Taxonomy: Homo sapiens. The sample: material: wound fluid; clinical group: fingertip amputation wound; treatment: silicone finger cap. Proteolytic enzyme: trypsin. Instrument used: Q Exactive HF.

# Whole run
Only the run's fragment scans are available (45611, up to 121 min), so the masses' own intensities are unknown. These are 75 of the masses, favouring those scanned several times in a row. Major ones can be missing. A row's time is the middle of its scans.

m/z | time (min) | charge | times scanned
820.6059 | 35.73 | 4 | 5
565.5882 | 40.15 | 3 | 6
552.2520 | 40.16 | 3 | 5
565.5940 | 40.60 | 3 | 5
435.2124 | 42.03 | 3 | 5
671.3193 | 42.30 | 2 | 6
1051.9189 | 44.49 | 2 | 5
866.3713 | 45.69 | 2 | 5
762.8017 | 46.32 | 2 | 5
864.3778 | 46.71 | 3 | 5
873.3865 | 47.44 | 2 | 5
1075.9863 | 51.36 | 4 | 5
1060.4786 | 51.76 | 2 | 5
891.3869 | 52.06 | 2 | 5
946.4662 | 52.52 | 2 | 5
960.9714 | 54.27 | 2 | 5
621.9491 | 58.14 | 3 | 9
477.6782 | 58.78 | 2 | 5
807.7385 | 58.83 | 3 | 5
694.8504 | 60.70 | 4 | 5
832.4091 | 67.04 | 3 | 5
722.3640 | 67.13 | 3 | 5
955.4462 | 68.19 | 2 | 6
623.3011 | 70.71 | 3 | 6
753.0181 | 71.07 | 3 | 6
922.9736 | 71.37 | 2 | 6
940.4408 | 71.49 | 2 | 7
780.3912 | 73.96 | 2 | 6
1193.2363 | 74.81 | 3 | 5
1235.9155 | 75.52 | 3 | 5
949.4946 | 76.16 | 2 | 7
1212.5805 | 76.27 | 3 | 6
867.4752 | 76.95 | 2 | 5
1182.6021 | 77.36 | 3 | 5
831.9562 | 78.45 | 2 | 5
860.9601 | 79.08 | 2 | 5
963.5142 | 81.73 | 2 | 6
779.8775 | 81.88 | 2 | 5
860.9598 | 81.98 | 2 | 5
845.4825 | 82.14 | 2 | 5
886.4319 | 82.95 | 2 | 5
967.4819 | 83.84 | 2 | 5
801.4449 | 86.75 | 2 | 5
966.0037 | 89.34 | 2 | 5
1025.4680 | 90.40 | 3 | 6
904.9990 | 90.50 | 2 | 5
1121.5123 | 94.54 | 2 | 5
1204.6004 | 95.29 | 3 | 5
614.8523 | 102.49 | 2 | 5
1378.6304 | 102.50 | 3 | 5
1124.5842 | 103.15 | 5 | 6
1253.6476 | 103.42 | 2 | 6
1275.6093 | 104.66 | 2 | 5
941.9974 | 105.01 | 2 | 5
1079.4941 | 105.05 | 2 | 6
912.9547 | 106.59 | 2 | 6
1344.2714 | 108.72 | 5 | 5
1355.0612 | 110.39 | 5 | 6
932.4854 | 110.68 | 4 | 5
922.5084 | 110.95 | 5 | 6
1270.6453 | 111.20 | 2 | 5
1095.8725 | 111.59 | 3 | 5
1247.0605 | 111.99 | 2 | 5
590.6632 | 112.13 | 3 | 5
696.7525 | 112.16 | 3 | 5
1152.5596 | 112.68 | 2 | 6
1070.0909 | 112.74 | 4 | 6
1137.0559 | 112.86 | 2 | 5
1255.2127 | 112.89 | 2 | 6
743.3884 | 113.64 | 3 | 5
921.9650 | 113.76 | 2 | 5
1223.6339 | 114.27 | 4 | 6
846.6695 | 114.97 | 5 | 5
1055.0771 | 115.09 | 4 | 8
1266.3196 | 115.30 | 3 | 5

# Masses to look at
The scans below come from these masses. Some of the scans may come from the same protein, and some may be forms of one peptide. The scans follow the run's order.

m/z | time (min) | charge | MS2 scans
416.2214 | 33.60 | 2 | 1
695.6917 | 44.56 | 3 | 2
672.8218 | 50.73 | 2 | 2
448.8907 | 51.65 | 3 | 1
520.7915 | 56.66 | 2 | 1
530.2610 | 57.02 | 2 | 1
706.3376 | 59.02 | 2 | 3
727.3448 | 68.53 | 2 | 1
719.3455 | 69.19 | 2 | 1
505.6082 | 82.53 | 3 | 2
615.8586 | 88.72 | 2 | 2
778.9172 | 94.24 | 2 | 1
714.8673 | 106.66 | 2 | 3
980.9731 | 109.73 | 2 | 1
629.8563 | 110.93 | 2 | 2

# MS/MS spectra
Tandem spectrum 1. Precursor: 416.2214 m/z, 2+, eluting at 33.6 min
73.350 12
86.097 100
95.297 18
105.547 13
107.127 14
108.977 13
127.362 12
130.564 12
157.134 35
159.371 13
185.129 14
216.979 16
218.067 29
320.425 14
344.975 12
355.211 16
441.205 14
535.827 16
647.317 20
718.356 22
Best match: LAEYHAK (fairly high, 85%) / something unlisted (very low, 15%)
What each peak is:
imm L/I: 86.097
a2: 157.134
b2: 185.129
y3: 355.211
y5: 647.317
y6: 718.356

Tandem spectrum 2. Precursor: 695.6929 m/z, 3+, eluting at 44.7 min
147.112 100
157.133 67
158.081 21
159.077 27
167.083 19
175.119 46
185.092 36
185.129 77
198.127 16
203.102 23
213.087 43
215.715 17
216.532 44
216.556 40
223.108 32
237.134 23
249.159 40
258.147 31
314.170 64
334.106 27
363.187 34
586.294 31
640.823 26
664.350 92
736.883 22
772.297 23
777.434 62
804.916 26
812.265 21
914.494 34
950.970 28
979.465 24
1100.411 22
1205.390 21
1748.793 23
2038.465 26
Best match: LAEYH(cam)AKATEHLSTLSEK (very low, 15%) / LAEYHAK(cam)ATEHLSTLSEK (very low, 10%) / LAEYHAKATE(cam)HLSTLSEK (very low, 10%) / something unlisted (medium, 65%)
The doubt is over which residue is modified.
What each peak is (best match):
y1: 147.112
a2: 157.133
b2: 185.129
y2-18: 258.147
b3: 314.170
y3: 363.187
b10^2+: 586.294
y6: 664.350
y7: 777.434
y14^2+: 804.916
y8: 914.494
y16^2+: 950.970

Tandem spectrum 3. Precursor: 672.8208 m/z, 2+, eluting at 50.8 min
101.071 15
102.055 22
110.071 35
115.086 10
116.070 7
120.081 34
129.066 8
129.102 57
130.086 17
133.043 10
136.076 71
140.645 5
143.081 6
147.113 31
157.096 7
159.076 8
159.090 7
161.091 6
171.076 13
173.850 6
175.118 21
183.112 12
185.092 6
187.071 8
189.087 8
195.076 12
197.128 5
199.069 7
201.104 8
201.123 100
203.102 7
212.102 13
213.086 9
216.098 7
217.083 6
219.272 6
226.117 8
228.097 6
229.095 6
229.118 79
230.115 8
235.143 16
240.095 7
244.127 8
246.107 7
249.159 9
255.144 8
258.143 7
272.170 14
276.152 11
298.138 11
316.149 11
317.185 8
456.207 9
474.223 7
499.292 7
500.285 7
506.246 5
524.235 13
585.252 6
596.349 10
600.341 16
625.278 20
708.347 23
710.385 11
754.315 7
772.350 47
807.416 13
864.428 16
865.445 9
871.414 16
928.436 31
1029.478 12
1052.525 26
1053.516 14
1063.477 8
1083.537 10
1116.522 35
Best match: VESTGVFTTM(ox)EK (high, 99%)
What each peak is:
imm E: 102.055
imm F: 120.081
y1-18: 129.102
y1-17: 130.086
y1: 147.113
internal GV: 157.096
internal TG: 159.076
internal ST-28: 161.091
internal ST-18: 171.076
internal TT-18: 185.092
internal ST: 189.087
internal ES-18: 199.069
a2: 201.123
internal TT: 203.102
internal ES: 217.083
internal STG-18: 228.097
b2: 229.118
internal STG: 246.107
y2-18: 258.143
y2: 276.152
b3-18: 298.138
b3: 316.149
b5-18: 456.207
b5: 474.223
y9-18^2+: 506.246
y4: 524.235
y5: 625.278
y6-64: 708.347
y6: 772.350
y7-64: 807.416
y7: 871.414
y8: 928.436
y9: 1029.478
y10-64: 1052.525
y10: 1116.522

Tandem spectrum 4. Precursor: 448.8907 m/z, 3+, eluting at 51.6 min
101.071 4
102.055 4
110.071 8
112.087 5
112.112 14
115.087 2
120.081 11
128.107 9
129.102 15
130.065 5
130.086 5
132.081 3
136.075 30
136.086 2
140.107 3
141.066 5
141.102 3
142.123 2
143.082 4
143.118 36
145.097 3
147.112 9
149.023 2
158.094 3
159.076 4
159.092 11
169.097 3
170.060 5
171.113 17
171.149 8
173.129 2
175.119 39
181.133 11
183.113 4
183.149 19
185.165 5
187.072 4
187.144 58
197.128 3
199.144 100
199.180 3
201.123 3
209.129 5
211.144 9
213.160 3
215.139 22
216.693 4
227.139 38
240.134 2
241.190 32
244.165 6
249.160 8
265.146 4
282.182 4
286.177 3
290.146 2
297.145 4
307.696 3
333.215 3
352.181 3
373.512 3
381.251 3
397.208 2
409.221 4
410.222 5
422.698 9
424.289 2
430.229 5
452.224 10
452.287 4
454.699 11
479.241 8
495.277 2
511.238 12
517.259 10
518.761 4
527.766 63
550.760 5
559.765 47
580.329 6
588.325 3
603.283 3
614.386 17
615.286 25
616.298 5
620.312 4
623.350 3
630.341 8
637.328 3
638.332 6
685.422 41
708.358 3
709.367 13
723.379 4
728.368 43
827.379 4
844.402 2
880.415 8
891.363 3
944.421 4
Best match: (+26)-LSPLGEEM(ox)RDR (medium, 75%) / something unlisted (very low, 25%)
What each peak is:
imm E: 102.055
imm R-17: 112.087
a1: 112.112
b1: 140.107
y1-17: 158.094
y1: 175.119
a2: 199.144
b2-18: 209.129
b2: 227.139
y4-64^2+: 265.146
y2: 290.146
y4^2+: 297.145
y9^3+: 373.512
internal PLGE: 397.208
y7-64^2+: 422.698
y7^2+: 454.699
y8-64^2+: 479.241
y8^2+: 511.238
y9-64^2+: 527.766
y9-18^2+: 550.760
y9^2+: 559.765
y10^2+: 603.283
y7-17: 891.363

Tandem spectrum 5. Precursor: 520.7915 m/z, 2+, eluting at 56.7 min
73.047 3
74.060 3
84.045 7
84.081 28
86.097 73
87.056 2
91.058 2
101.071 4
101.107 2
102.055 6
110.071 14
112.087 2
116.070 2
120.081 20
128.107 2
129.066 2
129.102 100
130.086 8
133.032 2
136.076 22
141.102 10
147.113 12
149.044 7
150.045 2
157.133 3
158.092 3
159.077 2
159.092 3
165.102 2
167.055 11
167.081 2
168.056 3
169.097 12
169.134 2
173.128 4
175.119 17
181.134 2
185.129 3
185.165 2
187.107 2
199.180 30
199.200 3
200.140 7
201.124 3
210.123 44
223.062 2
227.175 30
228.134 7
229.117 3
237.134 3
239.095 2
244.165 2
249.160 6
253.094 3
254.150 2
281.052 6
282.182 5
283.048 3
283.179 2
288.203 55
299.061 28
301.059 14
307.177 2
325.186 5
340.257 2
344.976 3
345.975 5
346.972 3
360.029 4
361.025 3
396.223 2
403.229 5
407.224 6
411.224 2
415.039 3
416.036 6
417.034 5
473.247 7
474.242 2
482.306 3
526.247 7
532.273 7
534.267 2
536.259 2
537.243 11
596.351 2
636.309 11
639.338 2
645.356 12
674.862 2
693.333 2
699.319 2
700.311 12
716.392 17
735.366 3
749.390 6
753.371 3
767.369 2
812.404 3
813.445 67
Best match: (fo)-AKPALEDLR (medium, 70%) / AK(fo)PALEDLR (very low, 15%) / something unlisted (very low, 15%)
The doubt is over which residue is modified.
What each peak is (best match):
imm E-18: 84.045
imm K-17: 84.081
imm L/I: 86.097
imm K: 101.107
imm E: 102.055
imm R-17: 112.087
y1-17: 158.092
y1: 175.119
a2: 200.140
b2-18: 210.123
b2: 228.134
internal PAL: 282.182
y2: 288.203
b3-18: 307.177
b3: 325.186
b4: 396.223
y3: 403.229
y7^2+: 407.224
internal PALE: 411.224
internal PALED: 526.247
y4: 532.273
internal PALEDL: 639.338
y5: 645.356
y6: 716.392
b7-18: 735.366
b7: 753.371
y7: 813.445

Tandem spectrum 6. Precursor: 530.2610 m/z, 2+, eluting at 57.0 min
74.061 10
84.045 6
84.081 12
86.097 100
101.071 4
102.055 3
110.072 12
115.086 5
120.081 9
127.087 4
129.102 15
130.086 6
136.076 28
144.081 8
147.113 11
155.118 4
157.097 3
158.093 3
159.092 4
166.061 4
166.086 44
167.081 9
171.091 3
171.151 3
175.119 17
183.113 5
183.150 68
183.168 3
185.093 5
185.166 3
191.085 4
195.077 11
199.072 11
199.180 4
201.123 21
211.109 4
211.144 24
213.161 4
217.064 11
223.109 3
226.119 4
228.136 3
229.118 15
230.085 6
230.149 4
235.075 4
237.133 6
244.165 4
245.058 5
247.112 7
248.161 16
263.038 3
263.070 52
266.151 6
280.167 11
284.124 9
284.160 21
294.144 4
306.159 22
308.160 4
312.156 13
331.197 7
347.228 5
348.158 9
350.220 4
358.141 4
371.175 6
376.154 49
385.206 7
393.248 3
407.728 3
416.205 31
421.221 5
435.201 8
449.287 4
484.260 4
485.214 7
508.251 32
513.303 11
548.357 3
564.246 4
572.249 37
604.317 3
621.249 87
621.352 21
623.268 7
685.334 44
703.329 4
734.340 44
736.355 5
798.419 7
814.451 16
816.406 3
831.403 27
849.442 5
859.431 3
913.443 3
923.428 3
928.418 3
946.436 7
Best match: LS(fo)PLGEEMR (medium, 75%) / something unlisted (very low, 25%)
What each peak is:
imm E-18: 84.045
imm L/I: 86.097
imm E: 102.055
y1-17: 158.093
y1: 175.119
a2: 201.123
b2-18: 211.109
b2: 229.118
y2: 306.159
b3-18: 308.160
y7^2+: 416.205
y3: 435.201
y4: 564.246
b7-18: 736.355
y7: 831.403
y8-18: 928.418
y8: 946.436

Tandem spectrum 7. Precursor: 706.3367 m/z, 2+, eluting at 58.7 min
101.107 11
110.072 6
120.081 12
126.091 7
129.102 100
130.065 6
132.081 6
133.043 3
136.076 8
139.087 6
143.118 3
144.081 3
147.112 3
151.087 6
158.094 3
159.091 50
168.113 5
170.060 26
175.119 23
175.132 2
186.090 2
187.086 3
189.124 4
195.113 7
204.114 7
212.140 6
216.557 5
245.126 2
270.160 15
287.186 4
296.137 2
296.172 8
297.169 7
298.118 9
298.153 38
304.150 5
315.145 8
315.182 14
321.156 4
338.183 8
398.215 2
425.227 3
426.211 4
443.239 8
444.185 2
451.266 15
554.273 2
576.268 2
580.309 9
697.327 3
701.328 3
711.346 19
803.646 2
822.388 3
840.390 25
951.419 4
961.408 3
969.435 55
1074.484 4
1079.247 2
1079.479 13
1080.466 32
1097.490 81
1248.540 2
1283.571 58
Best match: KWQEEMELYR (high, 99%)
What each peak is:
a1: 101.107
imm Y: 136.076
y1-17: 158.094
imm W: 159.091
y1: 175.119
a2: 287.186
b2-18: 297.169
b2-17: 298.153
internal WQ: 315.145
b2: 315.182
y2-17: 321.156
y2: 338.183
b3-18: 425.227
b3-17: 426.211
b3: 443.239
internal WQE: 444.185
y3: 451.266
b4-18: 554.273
y4: 580.309
parent-18^2+: 697.327
b5: 701.328
y5: 711.346
y6-18: 822.388
y6: 840.390
y7-18: 951.419
b7: 961.408
y7: 969.435
b8: 1074.484
y8-18: 1079.479
y8-17: 1080.466
y8: 1097.490
y9: 1283.571

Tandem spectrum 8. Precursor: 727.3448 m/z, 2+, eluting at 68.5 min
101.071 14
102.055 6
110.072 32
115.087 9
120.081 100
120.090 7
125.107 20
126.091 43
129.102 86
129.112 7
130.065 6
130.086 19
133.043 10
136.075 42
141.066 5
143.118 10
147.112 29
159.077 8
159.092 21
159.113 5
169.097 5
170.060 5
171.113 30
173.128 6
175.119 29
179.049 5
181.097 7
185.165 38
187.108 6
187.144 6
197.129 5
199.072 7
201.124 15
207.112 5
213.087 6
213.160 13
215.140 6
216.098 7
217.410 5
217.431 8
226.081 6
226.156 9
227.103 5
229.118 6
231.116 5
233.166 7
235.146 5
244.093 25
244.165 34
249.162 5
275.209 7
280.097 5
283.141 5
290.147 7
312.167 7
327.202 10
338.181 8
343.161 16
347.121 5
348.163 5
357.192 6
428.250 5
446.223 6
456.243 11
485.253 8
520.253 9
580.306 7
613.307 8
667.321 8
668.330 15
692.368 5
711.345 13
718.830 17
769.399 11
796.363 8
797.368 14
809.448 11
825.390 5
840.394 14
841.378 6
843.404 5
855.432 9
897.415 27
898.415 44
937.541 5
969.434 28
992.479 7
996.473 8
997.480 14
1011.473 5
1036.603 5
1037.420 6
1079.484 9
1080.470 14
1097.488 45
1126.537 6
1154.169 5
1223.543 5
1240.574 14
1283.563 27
Compared with scan 7, this peptide measures about 42.02 Da heavier. Shared peaks include that scan's y1, y2, y4, y5, y6, y7, y8 and y9. Moved by the same mass: scan 7's b2 to 357.192, b3 to 485.253.
Best match: K(ac)WQEEMELYR (medium, 80%) / (ac)-KWQEEMELYR (very low, 10%)
The doubt is over which residue is modified.
What each peak is (best match):
imm Q: 101.071
imm E: 102.055
imm K(ac)-17: 126.091
imm R: 129.112
imm Y: 136.075
a1: 143.118
imm W: 159.092
y1: 175.119
y2: 338.181
b2: 357.192
b3: 485.253
y4: 580.306
y5: 711.345
parent-17^2+: 718.830
y6: 840.394
y7: 969.434
y8-18: 1079.484
y8-17: 1080.470
y8: 1097.488
y9: 1283.563

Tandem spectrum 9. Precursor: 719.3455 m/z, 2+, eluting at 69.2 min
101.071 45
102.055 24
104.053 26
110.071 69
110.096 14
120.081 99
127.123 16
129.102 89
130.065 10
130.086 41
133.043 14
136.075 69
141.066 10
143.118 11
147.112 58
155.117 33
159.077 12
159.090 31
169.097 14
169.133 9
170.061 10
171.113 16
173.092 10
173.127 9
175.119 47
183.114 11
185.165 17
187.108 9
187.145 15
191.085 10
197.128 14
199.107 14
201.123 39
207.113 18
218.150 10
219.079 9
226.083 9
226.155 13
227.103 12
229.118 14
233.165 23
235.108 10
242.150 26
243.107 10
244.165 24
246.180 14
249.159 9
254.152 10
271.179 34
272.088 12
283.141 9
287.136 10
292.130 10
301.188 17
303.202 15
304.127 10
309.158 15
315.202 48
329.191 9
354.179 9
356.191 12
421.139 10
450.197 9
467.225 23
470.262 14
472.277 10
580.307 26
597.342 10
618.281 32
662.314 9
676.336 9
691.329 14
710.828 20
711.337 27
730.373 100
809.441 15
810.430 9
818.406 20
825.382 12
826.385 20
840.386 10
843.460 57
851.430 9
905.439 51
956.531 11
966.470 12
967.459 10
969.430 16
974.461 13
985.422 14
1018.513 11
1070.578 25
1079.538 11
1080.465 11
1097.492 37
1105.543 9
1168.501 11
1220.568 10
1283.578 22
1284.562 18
Best match: (+26)-KWQEEMELYR (very low, 30%) / something unlisted (medium, 70%)
What each peak is:
imm Q: 101.071
imm E: 102.055
imm M: 104.053
a1: 127.123
imm Y: 136.075
b1: 155.117
imm W: 159.090
y1: 175.119
y4: 580.307
parent-17^2+: 710.828
y5: 711.337
y6: 840.386
y7: 969.430
y8-17: 1080.465
y8: 1097.492
y9: 1283.578

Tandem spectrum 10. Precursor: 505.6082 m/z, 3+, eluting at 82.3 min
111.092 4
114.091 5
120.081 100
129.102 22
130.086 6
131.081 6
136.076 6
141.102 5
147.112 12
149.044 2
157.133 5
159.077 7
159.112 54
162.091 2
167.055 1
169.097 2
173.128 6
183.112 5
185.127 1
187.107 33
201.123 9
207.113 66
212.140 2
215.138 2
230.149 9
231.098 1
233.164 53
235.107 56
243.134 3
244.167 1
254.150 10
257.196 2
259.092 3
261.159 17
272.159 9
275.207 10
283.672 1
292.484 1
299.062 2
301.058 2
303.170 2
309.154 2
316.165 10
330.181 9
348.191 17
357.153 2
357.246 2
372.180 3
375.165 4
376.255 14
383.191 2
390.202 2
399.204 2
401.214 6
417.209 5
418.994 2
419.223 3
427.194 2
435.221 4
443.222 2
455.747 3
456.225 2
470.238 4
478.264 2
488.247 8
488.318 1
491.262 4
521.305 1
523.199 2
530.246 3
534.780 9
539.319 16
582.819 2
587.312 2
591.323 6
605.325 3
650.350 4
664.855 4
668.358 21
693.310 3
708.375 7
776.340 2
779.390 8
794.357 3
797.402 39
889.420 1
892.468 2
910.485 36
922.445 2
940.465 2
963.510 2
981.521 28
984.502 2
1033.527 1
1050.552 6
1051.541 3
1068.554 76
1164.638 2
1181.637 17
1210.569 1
Best match: VSFLSALEEYTKK (high, 99%)
What each peak is:
imm F: 120.081
y1-18: 129.102
y1-17: 130.086
internal SA-28: 131.081
imm Y: 136.076
y1: 147.112
internal AL-28: 157.133
internal SA: 159.077
a2: 159.112
b2-18: 169.097
internal LS-28: 173.128
internal LS-18: 183.112
internal AL: 185.127
b2: 187.107
internal LS: 201.123
internal SF-28: 207.113
internal TK-18: 212.140
internal LE-28: 215.138
internal TK: 230.149
internal EE-28: 231.098
internal SF: 235.107
internal LE: 243.134
internal LSA-18: 254.150
y2-18: 257.196
internal EE: 259.092
y4-18^2+: 261.159
internal LSA: 272.159
y2: 275.207
b3-18: 316.165
internal SFL-18: 330.181
internal SFL: 348.191
y3: 376.255
y6-18^2+: 390.202
y6^2+: 399.204
internal SFLS: 435.221
y7^2+: 455.747
y8^2+: 491.262
y4-18: 521.305
internal EEYT: 523.199
y9^2+: 534.780
y4: 539.319
b6-18: 587.312
y10^2+: 591.323
b6: 605.325
y5-18: 650.350
y11^2+: 664.855
y5: 668.358
y12^2+: 708.375
y6-18: 779.390
y6: 797.402
y7-18: 892.468
y7: 910.485
y8-18: 963.510
y8: 981.521
y9-18: 1050.552
y9: 1068.554
y10: 1181.637

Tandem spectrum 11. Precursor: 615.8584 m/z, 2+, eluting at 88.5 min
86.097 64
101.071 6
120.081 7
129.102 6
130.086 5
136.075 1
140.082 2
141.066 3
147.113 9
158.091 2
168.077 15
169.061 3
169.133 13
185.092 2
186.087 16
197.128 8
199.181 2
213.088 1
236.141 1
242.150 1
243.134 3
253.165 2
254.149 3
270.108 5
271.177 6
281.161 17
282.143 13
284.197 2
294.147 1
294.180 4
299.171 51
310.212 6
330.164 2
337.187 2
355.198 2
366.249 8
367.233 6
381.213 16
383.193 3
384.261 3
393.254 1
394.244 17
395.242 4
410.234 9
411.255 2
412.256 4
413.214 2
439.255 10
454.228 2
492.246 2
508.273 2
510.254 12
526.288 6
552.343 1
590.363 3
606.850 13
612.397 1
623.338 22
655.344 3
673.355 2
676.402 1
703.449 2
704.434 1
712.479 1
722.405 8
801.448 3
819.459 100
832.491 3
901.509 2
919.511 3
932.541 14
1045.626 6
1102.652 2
Best match: QGLLPVLESFK (high, 99%)
What each peak is:
imm L/I: 86.097
a1: 101.071
imm F: 120.081
y1-18: 129.102
y1-17: 130.086
y1: 147.113
a2: 158.091
b2-18: 168.077
b2-17: 169.061
internal PV-28: 169.133
b2: 186.087
internal PV: 197.128
internal LE: 243.134
a3: 271.177
b3-18: 281.161
b3-17: 282.143
internal GLL: 284.197
y2: 294.180
b3: 299.171
internal LPV: 310.212
internal LES: 330.164
y3: 381.213
a4: 384.261
b4-18: 394.244
y7^2+: 410.234
b4: 412.256
internal PVLE: 439.255
y4-18: 492.246
y4: 510.254
internal PVLES: 526.288
b6-18: 590.363
parent-18^2+: 606.850
y5: 623.338
internal PVLESF: 673.355
b7-18: 703.449
b7-17: 704.434
y6: 722.405
y7-18: 801.448
y7: 819.459
b8-18: 832.491
y8: 932.541
y9: 1045.626
y10: 1102.652

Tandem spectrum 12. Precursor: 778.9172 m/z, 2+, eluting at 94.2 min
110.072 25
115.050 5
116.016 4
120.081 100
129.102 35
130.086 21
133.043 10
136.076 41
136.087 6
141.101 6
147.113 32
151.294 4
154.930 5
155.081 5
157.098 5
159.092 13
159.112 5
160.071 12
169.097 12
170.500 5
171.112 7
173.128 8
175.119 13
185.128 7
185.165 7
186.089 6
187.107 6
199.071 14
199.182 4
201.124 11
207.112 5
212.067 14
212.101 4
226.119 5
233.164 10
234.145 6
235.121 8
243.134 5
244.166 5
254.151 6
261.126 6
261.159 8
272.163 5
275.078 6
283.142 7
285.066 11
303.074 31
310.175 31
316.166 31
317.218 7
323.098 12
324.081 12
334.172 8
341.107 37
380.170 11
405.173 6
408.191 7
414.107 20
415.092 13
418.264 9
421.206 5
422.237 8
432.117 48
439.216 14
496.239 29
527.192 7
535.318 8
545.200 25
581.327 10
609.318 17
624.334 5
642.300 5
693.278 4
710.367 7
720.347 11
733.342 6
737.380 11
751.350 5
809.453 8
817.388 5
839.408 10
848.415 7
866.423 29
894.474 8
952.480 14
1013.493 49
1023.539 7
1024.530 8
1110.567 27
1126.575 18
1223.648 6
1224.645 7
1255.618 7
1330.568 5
Against scan 10, this peptide measures about 42.02 Da heavier. The peaks in common include scan 10's b2 and y1. Moved by the same mass: that scan's y2 to 317.218, y3 to 418.264, y4 to 581.327, y5 to 710.367, y6 to 839.408.
Best match: VSFLSALEEYTK(ac)K (fairly high, 90%)
What each peak is:
imm F: 120.081
y1-18: 129.102
y1-17: 130.086
imm Y: 136.076
y1: 147.113
a2: 159.112
b2-18: 169.097
b2: 187.107
b3-18: 316.166
y2: 317.218
b3: 334.172
y3: 418.264
y4: 581.327
y5: 710.367
y6: 839.408
y7: 952.480
y8: 1023.539
y9: 1110.567
y10: 1223.648
y10 isotope: 1224.645

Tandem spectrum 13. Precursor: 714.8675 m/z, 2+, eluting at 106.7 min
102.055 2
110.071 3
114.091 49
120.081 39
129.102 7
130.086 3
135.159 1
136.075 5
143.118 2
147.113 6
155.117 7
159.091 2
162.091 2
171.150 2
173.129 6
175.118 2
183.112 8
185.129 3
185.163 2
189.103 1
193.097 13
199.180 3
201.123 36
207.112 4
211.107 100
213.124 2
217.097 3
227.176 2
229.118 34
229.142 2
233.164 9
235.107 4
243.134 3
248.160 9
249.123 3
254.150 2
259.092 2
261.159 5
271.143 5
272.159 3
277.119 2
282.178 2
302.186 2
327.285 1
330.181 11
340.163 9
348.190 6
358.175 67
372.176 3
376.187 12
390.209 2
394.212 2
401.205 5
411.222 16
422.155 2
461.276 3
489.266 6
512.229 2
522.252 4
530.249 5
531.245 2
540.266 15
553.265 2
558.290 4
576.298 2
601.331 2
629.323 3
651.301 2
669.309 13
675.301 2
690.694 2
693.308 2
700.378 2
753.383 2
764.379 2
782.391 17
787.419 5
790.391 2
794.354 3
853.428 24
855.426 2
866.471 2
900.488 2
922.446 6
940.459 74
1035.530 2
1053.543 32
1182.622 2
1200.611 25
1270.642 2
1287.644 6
Best match: (ac)-VSFLSALEEYTK (fairly high, 85%) / something unlisted (very low, 15%)
What each peak is:
imm E: 102.055
a1: 114.091
imm F: 120.081
y1-18: 129.102
y1-17: 130.086
imm Y: 136.075
y1: 147.113
internal AL: 185.129
a2: 201.123
internal SF-28: 207.112
b2-18: 211.107
internal SF-18: 217.097
b2: 229.118
internal FL-28: 233.164
internal SF: 235.107
internal LE: 243.134
y2: 248.160
internal LSA-18: 254.150
internal EE: 259.092
internal FL: 261.159
internal LSA: 272.159
a3: 348.190
b3-18: 358.175
internal LEE: 372.176
b3: 376.187
internal SALE: 401.205
y3: 411.222
internal EEY: 422.155
a4: 461.276
b4: 489.266
y4-18: 522.252
y4: 540.266
b5-18: 558.290
b5: 576.298
b6-18: 629.323
y5-18: 651.301
y5: 669.309
y6-18: 764.379
y6: 782.391
y7: 853.428
y8-18: 922.446
y8: 940.459
y9-18: 1035.530
y9: 1053.543
y10: 1200.611
y11: 1287.644

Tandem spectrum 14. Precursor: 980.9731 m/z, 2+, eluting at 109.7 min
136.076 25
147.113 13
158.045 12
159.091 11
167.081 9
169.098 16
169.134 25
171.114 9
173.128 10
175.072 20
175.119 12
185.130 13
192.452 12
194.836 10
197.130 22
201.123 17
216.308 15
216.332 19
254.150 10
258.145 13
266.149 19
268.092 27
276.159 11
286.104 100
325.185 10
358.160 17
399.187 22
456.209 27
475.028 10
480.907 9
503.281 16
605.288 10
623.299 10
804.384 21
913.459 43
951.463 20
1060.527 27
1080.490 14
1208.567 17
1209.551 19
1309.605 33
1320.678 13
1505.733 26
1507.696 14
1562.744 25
Best match: (fo)-EQLGPVTQEFWDNLEK (fairly high, 90%)
What each peak is:
y1: 147.113
b1: 158.045
imm W: 159.091
internal PV-28: 169.134
internal LG: 171.114
internal VT-28: 173.128
internal PV: 197.130
internal VT: 201.123
internal GPV: 254.150
y2-18: 258.145
b2-18: 268.092
y2: 276.159
b2: 286.104
b3: 399.187
b4: 456.209
y4: 503.281
y6: 804.384
y7: 951.463
y8: 1080.490
y9: 1208.567
y10: 1309.605
y12: 1505.733
y13: 1562.744

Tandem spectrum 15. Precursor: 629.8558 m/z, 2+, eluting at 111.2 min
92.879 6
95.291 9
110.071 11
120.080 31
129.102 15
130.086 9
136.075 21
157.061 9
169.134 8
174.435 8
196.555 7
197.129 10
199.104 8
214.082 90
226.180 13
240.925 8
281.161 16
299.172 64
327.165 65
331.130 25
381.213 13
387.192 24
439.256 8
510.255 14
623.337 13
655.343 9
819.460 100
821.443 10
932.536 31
Compared with scan 11, this peptide measures about 27.99 Da heavier. Recurring here: that scan's y3, y4, y5, y7 and y8. Shifted by that mass: that scan's b2 to 214.082, b3 to 327.165.
Best match: (fo)-QGLLPVLESFK (fairly high, 90%)
What each peak is:
imm F: 120.080
y1-18: 129.102
y1-17: 130.086
b1: 157.061
internal PV-28: 169.134
internal PV: 197.129
b2: 214.082
a3: 299.172
b3: 327.165
y3: 381.213
internal PVLE: 439.256
y4: 510.255
y5: 623.337
y7: 819.460
y8: 932.536

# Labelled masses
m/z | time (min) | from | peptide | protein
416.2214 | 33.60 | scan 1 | LAEYHAK | APOA1
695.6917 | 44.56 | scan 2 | LAEYH(cam)AKATEHLSTLSEK (only a guess) | APOA1, if the peptide is right
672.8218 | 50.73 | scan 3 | VESTGVFTTM(ox)EK | GAPDH
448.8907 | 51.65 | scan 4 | (+26)-LSPLGEEM(ox)RDR (uncertain) | APOA1, if the peptide is right
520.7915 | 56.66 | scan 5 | (fo)-AKPALEDLR (site uncertain) | APOA1
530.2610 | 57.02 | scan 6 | LS(fo)PLGEEMR (uncertain) | APOA1, if the peptide is right
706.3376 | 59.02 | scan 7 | KWQEEMELYR | APOA1
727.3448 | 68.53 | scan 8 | K(ac)WQEEMELYR (site uncertain) | APOA1
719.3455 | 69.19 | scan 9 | (+26)-KWQEEMELYR (only a guess) | APOA1, if the peptide is right
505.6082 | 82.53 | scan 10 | VSFLSALEEYTKK | APOA1
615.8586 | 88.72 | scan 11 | QGLLPVLESFK | APOA1
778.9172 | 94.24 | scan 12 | VSFLSALEEYTK(ac)K | APOA1
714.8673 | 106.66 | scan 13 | (ac)-VSFLSALEEYTK | APOA1
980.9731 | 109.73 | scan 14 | (fo)-EQLGPVTQEFWDNLEK | APOA1
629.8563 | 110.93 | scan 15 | (fo)-QGLLPVLESFK | APOA1

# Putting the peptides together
- Scans 1, 5, 7, 8, 10, 11, 12, 13, 14 and 15: 7 peptides of Apolipoprotein A-I (APOA1, P02647). These scans cover residues 86-101, 131-140, 213-219 and 231-263 of its 267 residues. Scans 2, 4, 6 and 9 may belong here too.